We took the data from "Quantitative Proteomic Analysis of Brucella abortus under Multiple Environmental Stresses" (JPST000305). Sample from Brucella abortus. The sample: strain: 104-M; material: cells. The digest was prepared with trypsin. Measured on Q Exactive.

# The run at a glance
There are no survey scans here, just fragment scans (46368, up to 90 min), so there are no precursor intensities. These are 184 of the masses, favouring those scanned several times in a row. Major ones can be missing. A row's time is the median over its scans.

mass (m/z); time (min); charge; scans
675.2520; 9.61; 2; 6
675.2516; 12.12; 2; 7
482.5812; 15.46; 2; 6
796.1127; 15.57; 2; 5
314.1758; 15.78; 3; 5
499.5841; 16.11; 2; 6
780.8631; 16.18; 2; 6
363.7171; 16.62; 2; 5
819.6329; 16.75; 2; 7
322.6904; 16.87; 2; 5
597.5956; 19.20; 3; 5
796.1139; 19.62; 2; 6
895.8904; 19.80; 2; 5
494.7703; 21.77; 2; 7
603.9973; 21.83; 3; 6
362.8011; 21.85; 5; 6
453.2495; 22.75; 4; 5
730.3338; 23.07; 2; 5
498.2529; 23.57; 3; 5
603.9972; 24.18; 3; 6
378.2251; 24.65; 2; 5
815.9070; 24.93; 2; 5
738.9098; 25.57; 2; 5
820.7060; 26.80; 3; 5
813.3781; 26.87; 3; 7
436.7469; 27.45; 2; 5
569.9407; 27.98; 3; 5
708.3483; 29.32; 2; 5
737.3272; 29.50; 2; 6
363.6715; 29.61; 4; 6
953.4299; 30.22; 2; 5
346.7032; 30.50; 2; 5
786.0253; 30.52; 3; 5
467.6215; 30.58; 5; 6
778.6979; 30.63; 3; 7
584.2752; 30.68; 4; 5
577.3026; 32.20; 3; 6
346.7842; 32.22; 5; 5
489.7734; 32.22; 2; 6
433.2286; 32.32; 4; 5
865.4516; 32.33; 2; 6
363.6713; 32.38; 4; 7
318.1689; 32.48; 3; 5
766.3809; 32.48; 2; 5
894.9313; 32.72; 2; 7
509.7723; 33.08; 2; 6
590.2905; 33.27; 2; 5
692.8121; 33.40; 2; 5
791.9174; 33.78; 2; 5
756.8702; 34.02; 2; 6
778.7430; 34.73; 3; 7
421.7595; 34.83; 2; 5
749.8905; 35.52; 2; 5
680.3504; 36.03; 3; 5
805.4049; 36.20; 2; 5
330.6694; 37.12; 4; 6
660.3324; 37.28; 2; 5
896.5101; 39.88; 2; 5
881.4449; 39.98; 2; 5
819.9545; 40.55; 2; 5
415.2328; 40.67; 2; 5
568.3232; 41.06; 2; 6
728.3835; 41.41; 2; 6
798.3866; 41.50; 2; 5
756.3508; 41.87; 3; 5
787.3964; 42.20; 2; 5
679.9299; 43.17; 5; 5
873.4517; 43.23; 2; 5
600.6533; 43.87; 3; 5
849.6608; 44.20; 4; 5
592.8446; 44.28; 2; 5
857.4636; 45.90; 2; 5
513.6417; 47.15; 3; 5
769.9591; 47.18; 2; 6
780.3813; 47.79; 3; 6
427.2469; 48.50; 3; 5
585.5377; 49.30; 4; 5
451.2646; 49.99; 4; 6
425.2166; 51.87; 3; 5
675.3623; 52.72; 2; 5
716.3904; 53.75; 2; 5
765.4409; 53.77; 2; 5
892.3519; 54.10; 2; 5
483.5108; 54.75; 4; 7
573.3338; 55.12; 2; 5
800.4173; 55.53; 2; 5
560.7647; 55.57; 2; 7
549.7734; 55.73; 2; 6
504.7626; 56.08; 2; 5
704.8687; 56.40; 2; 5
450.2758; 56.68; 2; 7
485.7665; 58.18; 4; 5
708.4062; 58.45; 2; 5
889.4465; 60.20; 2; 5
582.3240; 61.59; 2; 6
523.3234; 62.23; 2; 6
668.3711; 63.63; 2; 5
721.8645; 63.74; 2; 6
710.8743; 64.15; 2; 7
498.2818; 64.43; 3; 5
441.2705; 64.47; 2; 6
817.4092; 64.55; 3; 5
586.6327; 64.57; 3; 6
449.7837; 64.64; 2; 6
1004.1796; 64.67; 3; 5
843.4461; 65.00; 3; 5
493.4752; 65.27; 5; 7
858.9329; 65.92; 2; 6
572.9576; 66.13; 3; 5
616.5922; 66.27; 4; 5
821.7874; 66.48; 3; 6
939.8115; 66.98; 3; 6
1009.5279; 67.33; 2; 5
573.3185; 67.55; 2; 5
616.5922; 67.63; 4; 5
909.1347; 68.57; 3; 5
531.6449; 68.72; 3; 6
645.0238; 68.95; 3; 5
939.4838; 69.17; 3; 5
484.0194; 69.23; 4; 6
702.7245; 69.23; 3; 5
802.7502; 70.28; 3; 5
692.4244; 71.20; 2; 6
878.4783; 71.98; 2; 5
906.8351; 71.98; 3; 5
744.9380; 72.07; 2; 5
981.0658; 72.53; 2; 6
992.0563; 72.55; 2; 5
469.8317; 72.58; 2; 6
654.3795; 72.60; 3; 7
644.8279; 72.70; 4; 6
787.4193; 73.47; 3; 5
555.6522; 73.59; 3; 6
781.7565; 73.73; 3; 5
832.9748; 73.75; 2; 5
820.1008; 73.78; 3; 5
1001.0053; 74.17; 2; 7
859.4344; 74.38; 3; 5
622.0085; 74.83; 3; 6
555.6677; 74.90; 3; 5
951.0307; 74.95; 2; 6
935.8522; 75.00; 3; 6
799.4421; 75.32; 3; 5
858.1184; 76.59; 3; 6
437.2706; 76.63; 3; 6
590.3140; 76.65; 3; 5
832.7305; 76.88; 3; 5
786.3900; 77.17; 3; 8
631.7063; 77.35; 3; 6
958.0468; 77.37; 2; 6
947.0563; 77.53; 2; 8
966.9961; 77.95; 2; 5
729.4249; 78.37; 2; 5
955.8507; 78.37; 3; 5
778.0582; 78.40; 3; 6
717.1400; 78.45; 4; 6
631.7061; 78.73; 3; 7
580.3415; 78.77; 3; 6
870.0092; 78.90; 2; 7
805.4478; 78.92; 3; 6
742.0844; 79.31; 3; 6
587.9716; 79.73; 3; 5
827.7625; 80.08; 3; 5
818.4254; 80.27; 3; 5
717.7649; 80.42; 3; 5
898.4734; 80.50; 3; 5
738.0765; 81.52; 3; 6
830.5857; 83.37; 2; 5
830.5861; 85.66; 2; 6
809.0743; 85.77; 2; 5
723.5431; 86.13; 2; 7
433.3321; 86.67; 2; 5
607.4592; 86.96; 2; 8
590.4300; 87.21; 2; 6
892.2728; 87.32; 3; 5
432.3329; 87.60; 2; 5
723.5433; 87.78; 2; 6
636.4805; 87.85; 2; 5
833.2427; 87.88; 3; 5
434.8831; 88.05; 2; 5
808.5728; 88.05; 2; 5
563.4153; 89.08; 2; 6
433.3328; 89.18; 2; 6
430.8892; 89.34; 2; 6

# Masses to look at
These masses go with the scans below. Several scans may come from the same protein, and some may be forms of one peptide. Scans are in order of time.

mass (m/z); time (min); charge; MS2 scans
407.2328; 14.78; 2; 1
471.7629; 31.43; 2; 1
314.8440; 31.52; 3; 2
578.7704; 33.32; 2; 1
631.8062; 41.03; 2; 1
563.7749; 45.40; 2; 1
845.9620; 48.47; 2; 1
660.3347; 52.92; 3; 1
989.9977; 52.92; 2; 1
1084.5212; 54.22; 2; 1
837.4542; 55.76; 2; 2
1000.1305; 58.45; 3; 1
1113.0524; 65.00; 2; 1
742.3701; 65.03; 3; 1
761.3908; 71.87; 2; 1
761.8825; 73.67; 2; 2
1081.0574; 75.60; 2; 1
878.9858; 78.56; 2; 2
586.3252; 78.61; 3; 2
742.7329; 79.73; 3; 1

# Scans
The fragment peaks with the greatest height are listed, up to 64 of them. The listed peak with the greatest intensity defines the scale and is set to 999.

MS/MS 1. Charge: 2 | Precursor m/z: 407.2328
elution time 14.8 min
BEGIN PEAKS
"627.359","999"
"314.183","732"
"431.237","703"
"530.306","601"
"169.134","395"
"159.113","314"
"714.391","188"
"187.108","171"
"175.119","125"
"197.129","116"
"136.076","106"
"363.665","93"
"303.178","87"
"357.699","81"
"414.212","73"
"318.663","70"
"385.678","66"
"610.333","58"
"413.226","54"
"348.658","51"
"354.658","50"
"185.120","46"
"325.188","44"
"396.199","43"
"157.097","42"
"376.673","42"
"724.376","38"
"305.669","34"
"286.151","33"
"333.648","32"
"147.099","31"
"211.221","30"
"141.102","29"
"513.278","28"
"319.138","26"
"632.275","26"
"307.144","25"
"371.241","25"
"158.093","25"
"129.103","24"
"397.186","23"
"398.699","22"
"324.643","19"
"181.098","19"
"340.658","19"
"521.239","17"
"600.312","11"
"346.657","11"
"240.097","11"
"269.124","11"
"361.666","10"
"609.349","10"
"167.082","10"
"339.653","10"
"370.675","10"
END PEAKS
Assignments:
175.119: y1
303.178: y2
431.237: y3
530.306: y4
627.359: y5
314.183: y5++
714.391: y6
357.699: y6++
187.108: b2
158.093: y1-NH3
286.151: y2-NH3
413.226: y3-H2O
414.212: y3-NH3
513.278: y4-NH3
610.333: y5-NH3
305.669: y5-NH3++
159.113: a2
169.134: internal PV-CO
197.129: internal PV
325.188: internal PVQ
Potential peptides:
* VSPVQQR: 99%
Protein: Threonine synthase (thrC, Q57EN7)

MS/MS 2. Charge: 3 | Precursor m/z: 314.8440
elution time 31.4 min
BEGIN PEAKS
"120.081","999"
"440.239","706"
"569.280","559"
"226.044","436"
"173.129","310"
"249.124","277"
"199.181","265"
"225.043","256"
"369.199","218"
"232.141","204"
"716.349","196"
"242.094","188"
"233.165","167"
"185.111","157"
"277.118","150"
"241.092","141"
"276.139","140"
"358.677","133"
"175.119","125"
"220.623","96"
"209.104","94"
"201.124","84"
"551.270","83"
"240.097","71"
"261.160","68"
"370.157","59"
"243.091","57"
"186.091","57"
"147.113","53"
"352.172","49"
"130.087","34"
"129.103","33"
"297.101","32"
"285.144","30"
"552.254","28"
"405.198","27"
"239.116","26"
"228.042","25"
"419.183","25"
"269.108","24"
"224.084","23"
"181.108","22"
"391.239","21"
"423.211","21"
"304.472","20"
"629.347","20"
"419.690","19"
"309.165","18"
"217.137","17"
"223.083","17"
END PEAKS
Assignments:
175.119: y1
232.141: y2
369.199: y3
440.239: y4
220.623: y4++
569.280: y5
285.144: y5++
716.349: y6
358.677: y6++
352.172: y3-NH3
423.211: y4-NH3
551.270: y5-H2O
552.254: y5-NH3
276.139: y5-H2O++
199.181: a2
309.165: precursor-NH3+++
181.108: internal AH-CO
209.104: internal AH
233.165: internal LF-CO
249.124: internal FE-CO
261.160: internal LF
277.118: internal FE
120.081: immonium F
Potential peptides:
* LLFEAHGR: 99%
Protein: Threonine synthase (thrC, Q57EN7)

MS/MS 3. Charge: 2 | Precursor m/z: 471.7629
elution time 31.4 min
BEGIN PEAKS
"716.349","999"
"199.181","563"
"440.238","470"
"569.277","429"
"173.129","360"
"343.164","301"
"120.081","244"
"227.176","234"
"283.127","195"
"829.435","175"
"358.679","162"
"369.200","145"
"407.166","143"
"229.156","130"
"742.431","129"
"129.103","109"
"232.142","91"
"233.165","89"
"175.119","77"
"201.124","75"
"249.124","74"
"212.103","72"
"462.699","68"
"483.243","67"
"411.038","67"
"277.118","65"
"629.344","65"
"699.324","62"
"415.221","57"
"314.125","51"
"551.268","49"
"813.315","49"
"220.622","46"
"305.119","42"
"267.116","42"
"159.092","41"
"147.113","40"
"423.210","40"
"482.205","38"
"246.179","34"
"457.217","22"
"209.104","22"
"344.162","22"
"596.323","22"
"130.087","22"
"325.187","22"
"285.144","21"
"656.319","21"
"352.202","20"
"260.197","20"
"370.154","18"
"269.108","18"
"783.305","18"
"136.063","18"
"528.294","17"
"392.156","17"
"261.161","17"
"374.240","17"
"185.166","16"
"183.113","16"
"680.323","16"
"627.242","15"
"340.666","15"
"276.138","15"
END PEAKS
Same neutral mass as scan 2, at another charge and at about the same time. Shared peaks include that scan's y2, y3, y4, y4++, y5, y5++, y6 and y6++.
Assignments:
175.119: y1
232.142: y2
369.200: y3
440.238: y4
220.622: y4++
569.277: y5
285.144: y5++
716.349: y6
358.679: y6++
829.435: y7
415.221: y7++
227.176: b2
423.210: y4-NH3
551.268: y5-H2O
276.138: y5-H2O++
699.324: y6-NH3
199.181: a2
209.104: internal AH
233.165: internal LF-CO
249.124: internal FE-CO
261.161: internal LF
277.118: internal FE
120.081: immonium F
Potential peptides:
* LLFEAHGR: 99%
Protein: Threonine synthase (thrC, Q57EN7)

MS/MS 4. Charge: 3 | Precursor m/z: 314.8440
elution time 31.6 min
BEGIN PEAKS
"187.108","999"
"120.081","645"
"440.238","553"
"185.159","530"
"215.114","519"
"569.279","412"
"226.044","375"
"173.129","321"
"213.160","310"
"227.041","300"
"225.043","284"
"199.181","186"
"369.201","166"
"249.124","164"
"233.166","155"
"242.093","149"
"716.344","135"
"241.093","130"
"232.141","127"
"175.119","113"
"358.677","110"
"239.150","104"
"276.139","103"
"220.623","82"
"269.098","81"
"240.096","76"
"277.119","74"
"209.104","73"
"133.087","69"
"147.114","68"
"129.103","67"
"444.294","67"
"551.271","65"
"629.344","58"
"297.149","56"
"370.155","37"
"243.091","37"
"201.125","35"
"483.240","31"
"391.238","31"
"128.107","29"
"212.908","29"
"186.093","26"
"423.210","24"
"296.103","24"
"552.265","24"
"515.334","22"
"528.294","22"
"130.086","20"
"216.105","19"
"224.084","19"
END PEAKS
The same precursor as scan 2 and at about the same time. Recurring here: scan 2's y1, y2, y3, y4, y4++, y5, y6 and y6++.
Assignments:
175.119: y1
232.141: y2
369.201: y3
440.238: y4
220.623: y4++
569.279: y5
716.344: y6
358.677: y6++
215.114: y2-NH3
423.210: y4-NH3
551.271: y5-H2O
276.139: y5-H2O++
199.181: a2
120.081: immonium F
Potential peptides:
* LLFEAHGR: 99%
Protein: Threonine synthase (thrC, Q57EN7)

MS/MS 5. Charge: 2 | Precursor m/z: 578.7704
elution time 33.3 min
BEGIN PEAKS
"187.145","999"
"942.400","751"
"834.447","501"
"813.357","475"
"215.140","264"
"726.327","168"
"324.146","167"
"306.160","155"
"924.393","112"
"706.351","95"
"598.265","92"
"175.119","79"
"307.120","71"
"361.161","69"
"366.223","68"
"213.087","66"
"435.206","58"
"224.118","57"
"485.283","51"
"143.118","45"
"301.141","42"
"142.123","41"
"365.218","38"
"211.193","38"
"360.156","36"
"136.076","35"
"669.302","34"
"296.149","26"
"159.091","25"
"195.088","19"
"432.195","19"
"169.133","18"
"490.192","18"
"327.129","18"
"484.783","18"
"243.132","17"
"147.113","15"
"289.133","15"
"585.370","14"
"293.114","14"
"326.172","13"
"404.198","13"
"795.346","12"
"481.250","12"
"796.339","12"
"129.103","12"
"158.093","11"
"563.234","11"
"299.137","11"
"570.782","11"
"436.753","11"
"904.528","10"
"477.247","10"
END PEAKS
Assignments:
175.119: y1
306.160: y2
435.206: y3
598.265: y4
669.302: y5
726.327: y6
813.357: y7
942.400: y8
215.140: b2
158.093: y1-NH3
289.133: y2-NH3
795.346: y7-H2O
796.339: y7-NH3
924.393: y8-H2O
326.172: b3-H2O
187.145: a2
243.132: internal LE
293.114: internal YE
136.076: immonium Y
Potential peptides:
* TLESGAYEMR: 99%
Protein: Threonine synthase (thrC, Q57EN7)

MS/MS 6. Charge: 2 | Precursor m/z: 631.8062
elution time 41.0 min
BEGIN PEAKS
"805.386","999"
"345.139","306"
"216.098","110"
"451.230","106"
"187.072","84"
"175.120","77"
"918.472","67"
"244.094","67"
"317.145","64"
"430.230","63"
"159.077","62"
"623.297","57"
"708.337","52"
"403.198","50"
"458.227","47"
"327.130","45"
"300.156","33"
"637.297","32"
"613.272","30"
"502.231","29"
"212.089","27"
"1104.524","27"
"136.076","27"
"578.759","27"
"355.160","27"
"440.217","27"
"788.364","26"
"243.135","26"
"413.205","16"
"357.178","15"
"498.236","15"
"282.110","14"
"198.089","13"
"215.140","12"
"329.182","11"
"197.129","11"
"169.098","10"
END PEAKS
Assignments:
175.120: y1
451.230: y3
637.297: y5
708.337: y6
805.386: y7
403.198: y7++
918.472: y8
159.077: b2
216.098: b3
345.139: b4
458.227: b5
788.364: y7-NH3
198.089: b3-H2O
327.130: b4-H2O
440.217: b5-H2O
317.145: a4
430.230: a5
623.297: precursor-NH3++
169.098: internal PA
187.072: internal GE
215.140: internal EI-CO
243.135: internal EI
244.094: internal GGE
300.156: internal GEI
355.160: internal PAAD
357.178: internal GGEI
502.231: internal PAADF
Potential peptides:
* TGGEIPAADFER: 99%
Protein: Threonine synthase (thrC, Q57EN7)

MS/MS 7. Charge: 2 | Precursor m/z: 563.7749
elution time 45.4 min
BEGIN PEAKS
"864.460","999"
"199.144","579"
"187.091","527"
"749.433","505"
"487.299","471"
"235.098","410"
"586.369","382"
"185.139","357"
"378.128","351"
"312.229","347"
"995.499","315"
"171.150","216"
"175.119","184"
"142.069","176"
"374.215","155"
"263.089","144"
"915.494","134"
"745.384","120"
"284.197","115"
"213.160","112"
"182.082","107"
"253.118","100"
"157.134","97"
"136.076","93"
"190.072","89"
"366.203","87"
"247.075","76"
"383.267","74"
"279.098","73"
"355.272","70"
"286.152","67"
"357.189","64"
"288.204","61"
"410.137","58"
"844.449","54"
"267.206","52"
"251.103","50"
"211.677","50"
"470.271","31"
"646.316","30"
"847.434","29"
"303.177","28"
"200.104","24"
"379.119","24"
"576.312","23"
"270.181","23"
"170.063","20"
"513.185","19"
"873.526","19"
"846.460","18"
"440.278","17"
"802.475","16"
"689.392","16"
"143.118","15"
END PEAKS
Assignments:
175.119: y1
303.177: y2
374.215: y3
487.299: y4
586.369: y5
749.433: y6
864.460: y7
995.499: y8
263.089: b2
286.152: y2-NH3
357.189: y3-NH3
470.271: y4-NH3
847.434: y7-NH3
200.104: internal AQ
247.075: internal MD
251.103: internal DY-CO
279.098: internal DY
410.137: internal MDY
136.076: immonium Y
Potential peptides:
* MMDYVLAQR: 99%
Protein: Threonine synthase (thrC, Q57EN7)
Probably mixed in: VLAVVENDLR (2+, m/z 564.33): b2 213.160, b3 284.197, y2 288.204, b4 383.267, y5 646.316, y6 745.384, y7 844.449, y8 915.494

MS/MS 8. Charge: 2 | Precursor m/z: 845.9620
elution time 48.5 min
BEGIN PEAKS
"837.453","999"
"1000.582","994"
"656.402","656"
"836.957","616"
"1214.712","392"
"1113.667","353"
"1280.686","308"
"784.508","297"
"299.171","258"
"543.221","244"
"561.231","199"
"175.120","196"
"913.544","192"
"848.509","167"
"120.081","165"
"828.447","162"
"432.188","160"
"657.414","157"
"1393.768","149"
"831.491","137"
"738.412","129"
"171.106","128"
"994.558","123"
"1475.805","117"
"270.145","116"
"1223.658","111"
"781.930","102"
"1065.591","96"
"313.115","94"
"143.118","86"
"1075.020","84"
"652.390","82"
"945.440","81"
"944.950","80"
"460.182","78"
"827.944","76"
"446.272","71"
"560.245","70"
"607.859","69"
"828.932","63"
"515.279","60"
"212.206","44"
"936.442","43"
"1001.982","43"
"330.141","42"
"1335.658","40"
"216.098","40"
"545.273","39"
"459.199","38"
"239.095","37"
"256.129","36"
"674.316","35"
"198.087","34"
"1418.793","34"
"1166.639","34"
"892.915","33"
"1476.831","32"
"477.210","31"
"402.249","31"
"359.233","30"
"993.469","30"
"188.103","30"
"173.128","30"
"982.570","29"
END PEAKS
Assignments:
175.120: y1
446.272: y4
656.402: y6
784.508: y7
913.544: y8
1000.582: y9
1113.667: y10
1214.712: y11
607.859: y11++
1418.793: y13
1475.805: y14
738.412: y14++
781.930: y15++
216.098: b2
330.141: b4
477.210: b5
982.570: y9-H2O
198.087: b2-H2O
313.115: b4-NH3
459.199: b5-H2O
460.182: b5-NH3
560.245: b6-H2O
561.231: b6-NH3
674.316: b7-NH3
188.103: a2
836.957: precursor-H2O++
837.453: precursor-NH3++
120.081: immonium F
Potential peptides:
* QSGGFTISEKPLSAIR: 99%
Protein: Threonine synthase (thrC, Q57EN7)
Probably mixed in: AVQIGGTAYGTTQVVVK (2+, m/z 846.47): b3 299.171, y8 831.491, y9 994.558, y10 1065.591, y11 1166.639, y12 1223.658, y13 1280.686, y14 1393.768

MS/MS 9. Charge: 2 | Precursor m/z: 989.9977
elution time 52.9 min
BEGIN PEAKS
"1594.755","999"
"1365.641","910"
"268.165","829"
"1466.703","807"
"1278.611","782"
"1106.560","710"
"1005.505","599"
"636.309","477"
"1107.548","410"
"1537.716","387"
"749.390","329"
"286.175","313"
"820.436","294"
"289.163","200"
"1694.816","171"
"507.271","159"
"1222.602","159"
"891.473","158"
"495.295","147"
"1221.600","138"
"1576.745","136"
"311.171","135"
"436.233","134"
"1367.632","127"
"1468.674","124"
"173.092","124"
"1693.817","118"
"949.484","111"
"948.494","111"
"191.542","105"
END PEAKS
Assignments:
289.163: y3
436.233: y4
507.271: y5
636.309: y6
749.390: y7
820.436: y8
891.473: y9
948.494: y10
1005.505: y11
1106.560: y12
1221.600: y13
1278.611: y14
1365.641: y15
1466.703: y16
1537.716: y17
1594.755: y18
1693.817: y19
173.092: b2
286.175: b3
1576.745: y18-H2O
268.165: b3-H2O
495.295: b6-H2O
1222.602: y13 13C
1694.816: y19 13C
Potential peptides:
* ATIVGATSGDTGGAAIEAFGGR: 99%
Protein: Threonine synthase (thrC, Q57EN7)

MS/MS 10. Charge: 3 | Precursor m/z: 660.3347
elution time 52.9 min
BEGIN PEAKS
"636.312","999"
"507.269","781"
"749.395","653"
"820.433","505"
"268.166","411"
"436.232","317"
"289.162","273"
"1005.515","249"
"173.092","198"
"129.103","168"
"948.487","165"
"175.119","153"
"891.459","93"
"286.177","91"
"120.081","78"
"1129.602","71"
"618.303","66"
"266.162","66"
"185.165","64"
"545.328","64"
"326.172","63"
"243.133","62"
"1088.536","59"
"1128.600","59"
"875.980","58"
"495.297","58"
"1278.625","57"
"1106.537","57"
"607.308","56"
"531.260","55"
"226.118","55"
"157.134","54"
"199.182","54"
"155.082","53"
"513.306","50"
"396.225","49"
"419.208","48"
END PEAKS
Same neutral mass as scan 9, in a different charge state and at about the same time. Recurring here: that scan's y3, y4, y5, y6, y7, y8, y10 and y11.
Assignments:
175.119: y1
289.162: y3
436.232: y4
507.269: y5
636.312: y6
749.395: y7
820.433: y8
948.487: y10
1005.515: y11
173.092: b2
286.177: b3
513.306: b6
1088.536: b13
419.208: y4-NH3
618.303: y6-H2O
155.082: b2-H2O
268.166: b3-H2O
495.297: b6-H2O
243.133: internal IE
120.081: immonium F
Potential peptides:
* ATIVGATSGDTGGAAIEAFGGR: 99%
Protein: Threonine synthase (thrC, Q57EN7)

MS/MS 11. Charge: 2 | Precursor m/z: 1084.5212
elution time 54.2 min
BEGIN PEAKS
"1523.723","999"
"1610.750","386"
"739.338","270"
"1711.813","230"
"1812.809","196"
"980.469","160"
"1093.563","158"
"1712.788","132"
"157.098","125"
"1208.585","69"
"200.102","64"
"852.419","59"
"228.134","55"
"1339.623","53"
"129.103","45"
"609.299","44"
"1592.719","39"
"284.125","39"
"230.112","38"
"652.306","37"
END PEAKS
Assignments:
652.306: y5
739.338: y6
852.419: y7
980.469: y8
1093.563: y9
1208.585: y10
1339.623: y11
1523.723: y13
1610.750: y14
1711.813: y15
1812.809: y16
157.098: b2
228.134: b3
1592.719: y14-H2O
129.103: a2
200.102: internal AQ
230.112: internal QT
Potential peptides:
* GVAQTTSPSMDIQISSNFER: 99%
Protein: Threonine synthase (thrC, Q57EN7)

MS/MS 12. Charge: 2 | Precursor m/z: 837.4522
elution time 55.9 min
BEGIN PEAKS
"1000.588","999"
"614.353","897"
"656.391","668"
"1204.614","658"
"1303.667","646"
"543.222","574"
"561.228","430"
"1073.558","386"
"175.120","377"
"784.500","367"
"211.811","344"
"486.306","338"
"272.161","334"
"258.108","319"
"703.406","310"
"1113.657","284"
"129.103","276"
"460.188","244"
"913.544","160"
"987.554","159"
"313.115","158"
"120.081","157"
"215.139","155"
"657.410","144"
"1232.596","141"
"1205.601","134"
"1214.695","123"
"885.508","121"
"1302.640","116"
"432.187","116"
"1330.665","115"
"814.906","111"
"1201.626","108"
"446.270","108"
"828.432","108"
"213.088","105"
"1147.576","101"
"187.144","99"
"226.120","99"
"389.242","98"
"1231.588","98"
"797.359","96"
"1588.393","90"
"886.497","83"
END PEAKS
Against scan 8, this peptide measures about 17.02 Da lighter. Recurring here: scan 8's y1, y4, y7, y8, y9, y10 and y11. Shifted by that mass: scan 8's b4 to 313.115, b5 to 460.188.
Assignments:
175.120: y1
446.270: y4
784.500: y7
913.544: y8
1000.588: y9
1113.657: y10
1214.695: y11
313.115: b4
460.188: b5
561.228: b6
543.222: b6-H2O
432.187: a5
828.432: precursor-H2O++
120.081: immonium F
Potential peptides:
* [Gln->pyro-Glu]-QSGGFTISEKPLSAIR: 99%
Protein: Threonine synthase (thrC, Q57EN7)
Probably mixed in: TLGVVGC[Carbamidomethyl]GNIGSIVATR (2+, m/z 837.46): b2 215.139, b3 272.161, y7 703.406, y10 987.554, y12 1204.614, y13 1303.667

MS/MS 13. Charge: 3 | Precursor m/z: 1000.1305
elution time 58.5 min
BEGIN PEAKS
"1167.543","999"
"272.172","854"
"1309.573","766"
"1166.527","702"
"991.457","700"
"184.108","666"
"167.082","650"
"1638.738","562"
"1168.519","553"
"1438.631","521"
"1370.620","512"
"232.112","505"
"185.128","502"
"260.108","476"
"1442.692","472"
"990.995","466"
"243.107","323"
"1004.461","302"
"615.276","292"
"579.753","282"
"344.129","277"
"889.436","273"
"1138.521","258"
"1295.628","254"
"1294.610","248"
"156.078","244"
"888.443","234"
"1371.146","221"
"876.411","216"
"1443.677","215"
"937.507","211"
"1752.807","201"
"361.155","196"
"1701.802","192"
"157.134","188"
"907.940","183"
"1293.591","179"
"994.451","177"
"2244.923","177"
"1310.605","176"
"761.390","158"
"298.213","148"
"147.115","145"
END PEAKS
Assignments:
147.115: y1
761.390: y6
876.411: y7
991.457: y8
1138.521: y9
1309.573: y11
1438.631: y12
1638.738: y14
260.108: b2
361.155: b3
1004.461: b19++
1310.605: y24-H2O++
344.129: b3-NH3
579.753: b11-H2O++
615.276: b12-H2O++
232.112: a2
994.451: precursor-NH3+++
Potential peptides:
* QMTSSGFSNVHALSIEGNFDDC[Carbamidomethyl]QNLVK: 90%
Protein: Threonine synthase (thrC, Q57EN7)

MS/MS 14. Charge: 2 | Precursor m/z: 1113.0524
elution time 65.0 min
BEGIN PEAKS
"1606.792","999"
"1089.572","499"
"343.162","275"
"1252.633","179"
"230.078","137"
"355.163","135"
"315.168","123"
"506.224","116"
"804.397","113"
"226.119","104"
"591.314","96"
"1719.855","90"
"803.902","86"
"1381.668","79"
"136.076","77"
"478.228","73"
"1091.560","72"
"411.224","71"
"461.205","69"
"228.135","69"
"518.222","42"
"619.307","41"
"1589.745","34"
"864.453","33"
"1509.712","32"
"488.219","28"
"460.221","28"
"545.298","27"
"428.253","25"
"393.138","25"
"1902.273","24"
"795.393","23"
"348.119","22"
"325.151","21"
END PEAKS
Assignments:
545.298: y4
864.453: y7
1089.572: y9
1252.633: y10
1381.668: y11
1509.712: y12
1606.792: y13
803.902: y13++
1719.855: y14
230.078: b3
343.162: b4
506.224: b5
619.307: b6
1589.745: y13-NH3
795.393: y13-NH3++
325.151: b4-H2O
488.219: b5-H2O
315.168: a4
478.228: a5
591.314: a6
226.119: internal PQ
228.135: internal GGL
355.163: internal PQE
518.222: internal PQEY
136.076: immonium Y
804.397: y13++ 13C
Potential peptides:
* DGGLYLPQEYPQFTAEQIR: 99%
Protein: Threonine synthase (thrC, Q57EN7)

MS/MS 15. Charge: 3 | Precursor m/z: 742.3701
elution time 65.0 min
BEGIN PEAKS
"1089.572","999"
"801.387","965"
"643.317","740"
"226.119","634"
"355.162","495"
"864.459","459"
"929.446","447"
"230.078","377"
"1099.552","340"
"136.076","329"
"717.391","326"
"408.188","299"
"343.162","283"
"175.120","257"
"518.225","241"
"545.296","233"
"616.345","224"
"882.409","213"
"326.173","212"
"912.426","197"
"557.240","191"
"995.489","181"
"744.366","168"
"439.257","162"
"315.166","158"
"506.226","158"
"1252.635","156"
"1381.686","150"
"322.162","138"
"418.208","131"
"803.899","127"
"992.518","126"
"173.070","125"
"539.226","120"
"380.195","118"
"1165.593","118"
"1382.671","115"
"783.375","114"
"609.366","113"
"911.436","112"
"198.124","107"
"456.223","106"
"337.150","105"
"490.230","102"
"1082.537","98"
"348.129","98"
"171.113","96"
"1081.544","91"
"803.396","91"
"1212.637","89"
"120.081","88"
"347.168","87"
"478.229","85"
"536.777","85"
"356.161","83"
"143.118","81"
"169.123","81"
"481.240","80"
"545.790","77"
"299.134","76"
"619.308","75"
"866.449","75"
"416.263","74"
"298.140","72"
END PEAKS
The same neutral mass as scan 14, at another charge and at about the same time. Recurring here: scan 14's b4, b5, b6, y7, y9, y10, y11 and y13++.
Assignments:
175.120: y1
416.263: y3
616.345: y5
717.391: y6
864.459: y7
992.518: y8
1089.572: y9
1252.635: y10
1381.686: y11
803.899: y13++
230.078: b3
343.162: b4
506.226: b5
619.308: b6
536.777: y9-NH3++
315.166: a4
478.229: a5
337.150: internal PQE-H2O
355.162: internal PQE
518.225: internal PQEY
120.081: immonium F
136.076: immonium Y
Potential peptides:
* DGGLYLPQEYPQFTAEQIR: 99%
Protein: Threonine synthase (thrC, Q57EN7)

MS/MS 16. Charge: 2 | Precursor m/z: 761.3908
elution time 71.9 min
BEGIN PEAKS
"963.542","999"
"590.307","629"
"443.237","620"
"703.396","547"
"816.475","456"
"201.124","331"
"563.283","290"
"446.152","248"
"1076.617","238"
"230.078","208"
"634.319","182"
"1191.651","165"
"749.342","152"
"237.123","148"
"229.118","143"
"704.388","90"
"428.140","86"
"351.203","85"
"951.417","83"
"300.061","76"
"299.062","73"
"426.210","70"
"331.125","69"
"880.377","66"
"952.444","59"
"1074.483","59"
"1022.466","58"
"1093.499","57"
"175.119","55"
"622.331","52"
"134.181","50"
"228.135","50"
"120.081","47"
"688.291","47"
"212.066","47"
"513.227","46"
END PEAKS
Assignments:
175.119: y1
443.237: y4
590.307: y5
703.396: y6
816.475: y7
963.542: y8
1076.617: y9
1191.651: y10
230.078: b2
331.125: b3
446.152: b4
426.210: y4-NH3
212.066: b2-H2O
428.140: b4-H2O
688.291: b6-H2O
120.081: immonium F
Potential peptides:
* DNTDIFILFPNGR: 99%
Protein: Threonine synthase (thrC, Q57EN7)
Probably mixed in: DISC[Carbamidomethyl]NLGSLNIAAAMDAPDFGK (3+, m/z 760.70): b2 229.118, y3 351.203, y5 563.283, y6 634.319, y7 749.342, y10 1022.466, b10 1074.483, y11 1093.499

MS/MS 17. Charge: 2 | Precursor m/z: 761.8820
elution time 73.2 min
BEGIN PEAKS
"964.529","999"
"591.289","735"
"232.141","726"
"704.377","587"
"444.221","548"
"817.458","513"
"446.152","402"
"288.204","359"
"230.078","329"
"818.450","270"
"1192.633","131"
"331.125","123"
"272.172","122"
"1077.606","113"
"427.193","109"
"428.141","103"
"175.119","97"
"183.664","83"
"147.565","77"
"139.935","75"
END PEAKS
Compared with scan 16, the neutral mass is about 0.98 Da heavier. Shared peaks include scan 16's b2, b3, b4 and y1. Shifted by that mass: scan 16's y4 to 444.221, y5 to 591.289, y6 to 704.377, y7 to 817.458, y8 to 964.529.
Assignments:
175.119: y1
232.141: y2
444.221: y4
591.289: y5
704.377: y6
817.458: y7
964.529: y8
1077.606: y9
1192.633: y10
230.078: b2
331.125: b3
446.152: b4
427.193: y4-NH3
428.141: b4-H2O
Potential peptides:
* DNTDIFILFPN[Deamidated]GR: 99%
Protein: Threonine synthase (thrC, Q57EN7)

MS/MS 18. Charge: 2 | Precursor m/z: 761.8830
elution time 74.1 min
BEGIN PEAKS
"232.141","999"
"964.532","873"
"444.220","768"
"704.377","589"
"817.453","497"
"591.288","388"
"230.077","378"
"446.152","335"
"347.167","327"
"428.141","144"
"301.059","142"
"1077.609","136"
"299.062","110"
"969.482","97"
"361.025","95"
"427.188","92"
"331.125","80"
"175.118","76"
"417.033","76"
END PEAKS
Same precursor as scan 17. The peaks in common include that scan's y1, y2, y4, y5, y6, y7, y8 and y9.
Assignments:
175.118: y1
232.141: y2
347.167: y3
444.220: y4
591.288: y5
704.377: y6
817.453: y7
964.532: y8
1077.609: y9
230.077: b2
331.125: b3
446.152: b4
428.141: b4-H2O
Potential peptides:
* DNTDIFILFPN[Deamidated]GR: 99%
Protein: Threonine synthase (thrC, Q57EN7)

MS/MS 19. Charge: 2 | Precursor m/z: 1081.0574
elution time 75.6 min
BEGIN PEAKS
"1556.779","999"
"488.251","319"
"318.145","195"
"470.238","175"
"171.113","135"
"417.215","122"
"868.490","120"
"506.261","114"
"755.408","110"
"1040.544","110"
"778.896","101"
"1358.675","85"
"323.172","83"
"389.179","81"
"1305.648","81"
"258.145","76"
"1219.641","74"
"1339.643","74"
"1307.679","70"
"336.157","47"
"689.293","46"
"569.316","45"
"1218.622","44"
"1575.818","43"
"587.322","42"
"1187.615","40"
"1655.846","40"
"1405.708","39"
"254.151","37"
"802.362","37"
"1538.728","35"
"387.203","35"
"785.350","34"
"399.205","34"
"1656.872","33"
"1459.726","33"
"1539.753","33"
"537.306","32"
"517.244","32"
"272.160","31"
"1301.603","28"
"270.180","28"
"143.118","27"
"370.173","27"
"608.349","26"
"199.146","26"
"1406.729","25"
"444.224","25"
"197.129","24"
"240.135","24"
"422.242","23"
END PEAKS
Assignments:
537.306: y5
608.349: y6
755.408: y7
868.490: y8
1040.544: y10
1187.615: y11
1358.675: y13
1459.726: y14
1556.779: y15
778.896: y15++
1655.846: y16
171.113: b2
258.145: b3
506.261: b5
1539.753: y15-NH3
240.135: b3-H2O
387.203: b4-H2O
488.251: b5-H2O
587.322: b6-H2O
143.118: a2
197.129: internal VP
318.145: internal SFT-H2O
336.157: internal SFT
370.173: internal PTGN
517.244: internal PTGNF
Potential peptides:
* AVSFTVPTGNFGDIFAGYVAK: 99%
Protein: Threonine synthase (thrC, Q57EN7)

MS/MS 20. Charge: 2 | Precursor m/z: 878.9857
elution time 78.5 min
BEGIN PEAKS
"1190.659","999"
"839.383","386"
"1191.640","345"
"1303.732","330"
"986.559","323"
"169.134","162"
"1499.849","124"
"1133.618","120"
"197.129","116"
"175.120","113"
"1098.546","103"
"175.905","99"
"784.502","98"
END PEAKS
Assignments:
175.120: y1
784.502: y8
986.559: y10
1133.618: y11
1190.659: y12
1303.732: y13
1499.849: y15
169.134: internal PV-CO
197.129: internal PV
Potential peptides:
* GEAPVLGFSDALLAGLAR: 90%
Protein: Threonine synthase (thrC, Q57EN7)

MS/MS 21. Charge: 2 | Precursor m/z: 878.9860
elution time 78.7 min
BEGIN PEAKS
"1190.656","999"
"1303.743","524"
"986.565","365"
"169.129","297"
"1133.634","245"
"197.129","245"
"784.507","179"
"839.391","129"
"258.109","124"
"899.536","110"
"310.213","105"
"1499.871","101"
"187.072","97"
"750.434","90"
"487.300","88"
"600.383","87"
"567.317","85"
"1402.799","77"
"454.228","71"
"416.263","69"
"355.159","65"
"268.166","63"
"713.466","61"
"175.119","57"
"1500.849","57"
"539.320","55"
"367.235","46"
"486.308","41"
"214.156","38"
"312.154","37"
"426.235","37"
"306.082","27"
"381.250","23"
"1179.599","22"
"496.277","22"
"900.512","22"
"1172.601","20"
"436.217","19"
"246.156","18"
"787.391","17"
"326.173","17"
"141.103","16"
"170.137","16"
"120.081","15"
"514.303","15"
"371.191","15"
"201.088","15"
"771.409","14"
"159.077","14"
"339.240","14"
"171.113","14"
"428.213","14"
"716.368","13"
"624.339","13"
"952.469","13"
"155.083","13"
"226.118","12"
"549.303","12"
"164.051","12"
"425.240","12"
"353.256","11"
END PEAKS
Same precursor as scan 20 and at about the same time. Recurring here: scan 20's y1, y8, y10, y11, y12, y13 and y15.
Assignments:
175.119: y1
246.156: y2
416.263: y4
487.300: y5
600.383: y6
713.466: y7
784.507: y8
899.536: y9
986.565: y10
1133.634: y11
1190.656: y12
1303.743: y13
1402.799: y14
1499.871: y15
750.434: y15++
187.072: b2
258.109: b3
355.159: b4
454.228: b5
567.317: b6
624.339: b7
771.409: b8
436.217: b5-H2O
549.303: b6-H2O
159.077: a2
426.235: a5
539.320: a6
171.113: internal LG
197.129: internal PV
201.088: internal EA
268.166: internal APV
310.213: internal PVL
367.235: internal PVLG
381.250: internal APVL
514.303: internal PVLGF
120.081: immonium F
Potential peptides:
* GEAPVLGFSDALLAGLAR: 99%
Protein: Threonine synthase (thrC, Q57EN7)
Probably mixed in: AADLGPIDYVVGPAIGGLIPSYETSR (3+, m/z 877.80): b4 371.191, b5 428.213, y7 839.391, y8 952.469, y11 1179.599

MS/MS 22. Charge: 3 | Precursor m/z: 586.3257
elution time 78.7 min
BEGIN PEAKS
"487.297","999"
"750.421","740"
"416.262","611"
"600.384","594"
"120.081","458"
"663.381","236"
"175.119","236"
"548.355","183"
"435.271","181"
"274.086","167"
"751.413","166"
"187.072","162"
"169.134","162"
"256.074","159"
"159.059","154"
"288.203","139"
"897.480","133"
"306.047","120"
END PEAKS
Same neutral mass as scan 21, in a different charge state and at about the same time. The peaks in common include scan 21's b2, y1, y4, y5 and y6.
Assignments:
175.119: y1
416.262: y4
487.297: y5
600.384: y6
187.072: b2
120.081: immonium F
Potential peptides:
* GEAPVLGFSDALLAGLAR: 90%
Protein: Threonine synthase (thrC, Q57EN7)

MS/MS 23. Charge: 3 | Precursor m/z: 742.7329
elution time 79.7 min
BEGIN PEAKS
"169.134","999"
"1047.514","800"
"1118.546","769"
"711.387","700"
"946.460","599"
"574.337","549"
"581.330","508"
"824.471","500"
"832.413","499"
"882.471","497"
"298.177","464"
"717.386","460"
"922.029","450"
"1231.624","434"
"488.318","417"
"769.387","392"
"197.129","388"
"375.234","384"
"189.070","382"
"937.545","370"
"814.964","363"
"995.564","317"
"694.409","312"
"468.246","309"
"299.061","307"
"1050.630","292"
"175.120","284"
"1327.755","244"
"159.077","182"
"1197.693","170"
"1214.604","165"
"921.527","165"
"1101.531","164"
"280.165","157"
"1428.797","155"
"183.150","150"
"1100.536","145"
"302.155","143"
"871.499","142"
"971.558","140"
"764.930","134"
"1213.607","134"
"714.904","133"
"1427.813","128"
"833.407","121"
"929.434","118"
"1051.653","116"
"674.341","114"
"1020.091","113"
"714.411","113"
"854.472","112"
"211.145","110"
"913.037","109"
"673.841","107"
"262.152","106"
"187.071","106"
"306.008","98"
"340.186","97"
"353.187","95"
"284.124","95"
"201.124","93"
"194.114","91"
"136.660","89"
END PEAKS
Assignments:
175.120: y1
262.152: y2
375.234: y3
488.318: y4
717.386: y6
832.413: y7
946.460: y8
1047.514: y9
1118.546: y10
1231.624: y11
189.070: b2
302.155: b3
769.387: b7
882.471: b8
995.564: b9
929.434: y8-NH3
1100.536: y10-H2O
1101.531: y10-NH3
1213.607: y11-H2O
1214.604: y11-NH3
183.150: internal LP-CO
201.124: internal LS
211.145: internal LP
340.186: internal PIE
468.246: internal PIEQ
581.330: internal PIEQL
694.409: internal PIEQLI
Potential peptides:
* MGLPIEQLIIATNDNDILSR: 99%
Protein: Threonine synthase (thrC, Q57EN7)

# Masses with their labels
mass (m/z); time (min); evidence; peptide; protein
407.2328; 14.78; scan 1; VSPVQQR; thrC
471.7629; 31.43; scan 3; LLFEAHGR; thrC
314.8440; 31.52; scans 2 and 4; LLFEAHGR; thrC
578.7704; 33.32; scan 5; TLESGAYEMR; thrC
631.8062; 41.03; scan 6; TGGEIPAADFER; thrC
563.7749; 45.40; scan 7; MMDYVLAQR; thrC
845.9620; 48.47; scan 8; QSGGFTISEKPLSAIR; thrC
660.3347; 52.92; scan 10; ATIVGATSGDTGGAAIEAFGGR; thrC
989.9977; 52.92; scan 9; ATIVGATSGDTGGAAIEAFGGR; thrC
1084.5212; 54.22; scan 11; GVAQTTSPSMDIQISSNFER; thrC
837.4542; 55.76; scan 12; [Gln->pyro-Glu]-QSGGFTISEKPLSAIR; thrC
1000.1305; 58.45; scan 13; QMTSSGFSNVHALSIEGNFDDC[Carbamidomethyl]QNLVK; thrC
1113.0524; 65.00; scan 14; DGGLYLPQEYPQFTAEQIR; thrC
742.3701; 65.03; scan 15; DGGLYLPQEYPQFTAEQIR; thrC
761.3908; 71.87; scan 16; DNTDIFILFPNGR; thrC
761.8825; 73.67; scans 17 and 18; DNTDIFILFPN[Deamidated]GR; thrC
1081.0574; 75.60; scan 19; AVSFTVPTGNFGDIFAGYVAK; thrC
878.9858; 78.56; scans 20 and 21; GEAPVLGFSDALLAGLAR; thrC
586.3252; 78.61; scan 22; GEAPVLGFSDALLAGLAR; thrC
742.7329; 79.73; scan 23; MGLPIEQLIIATNDNDILSR; thrC

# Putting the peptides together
- Scans 1, 2, 3, 4, 5, 6, 7, 8, 9, 10, 11, 12, 13, 14, 15, 16, 17, 18, 19, 20, 21, 22 and 23: 14 peptides of Threonine synthase (thrC, Q57EN7). These scans cover residues 8-44, 63-74, 122-130, 134-202, 247-267, 269-326 and 340-355 of its 463 residues.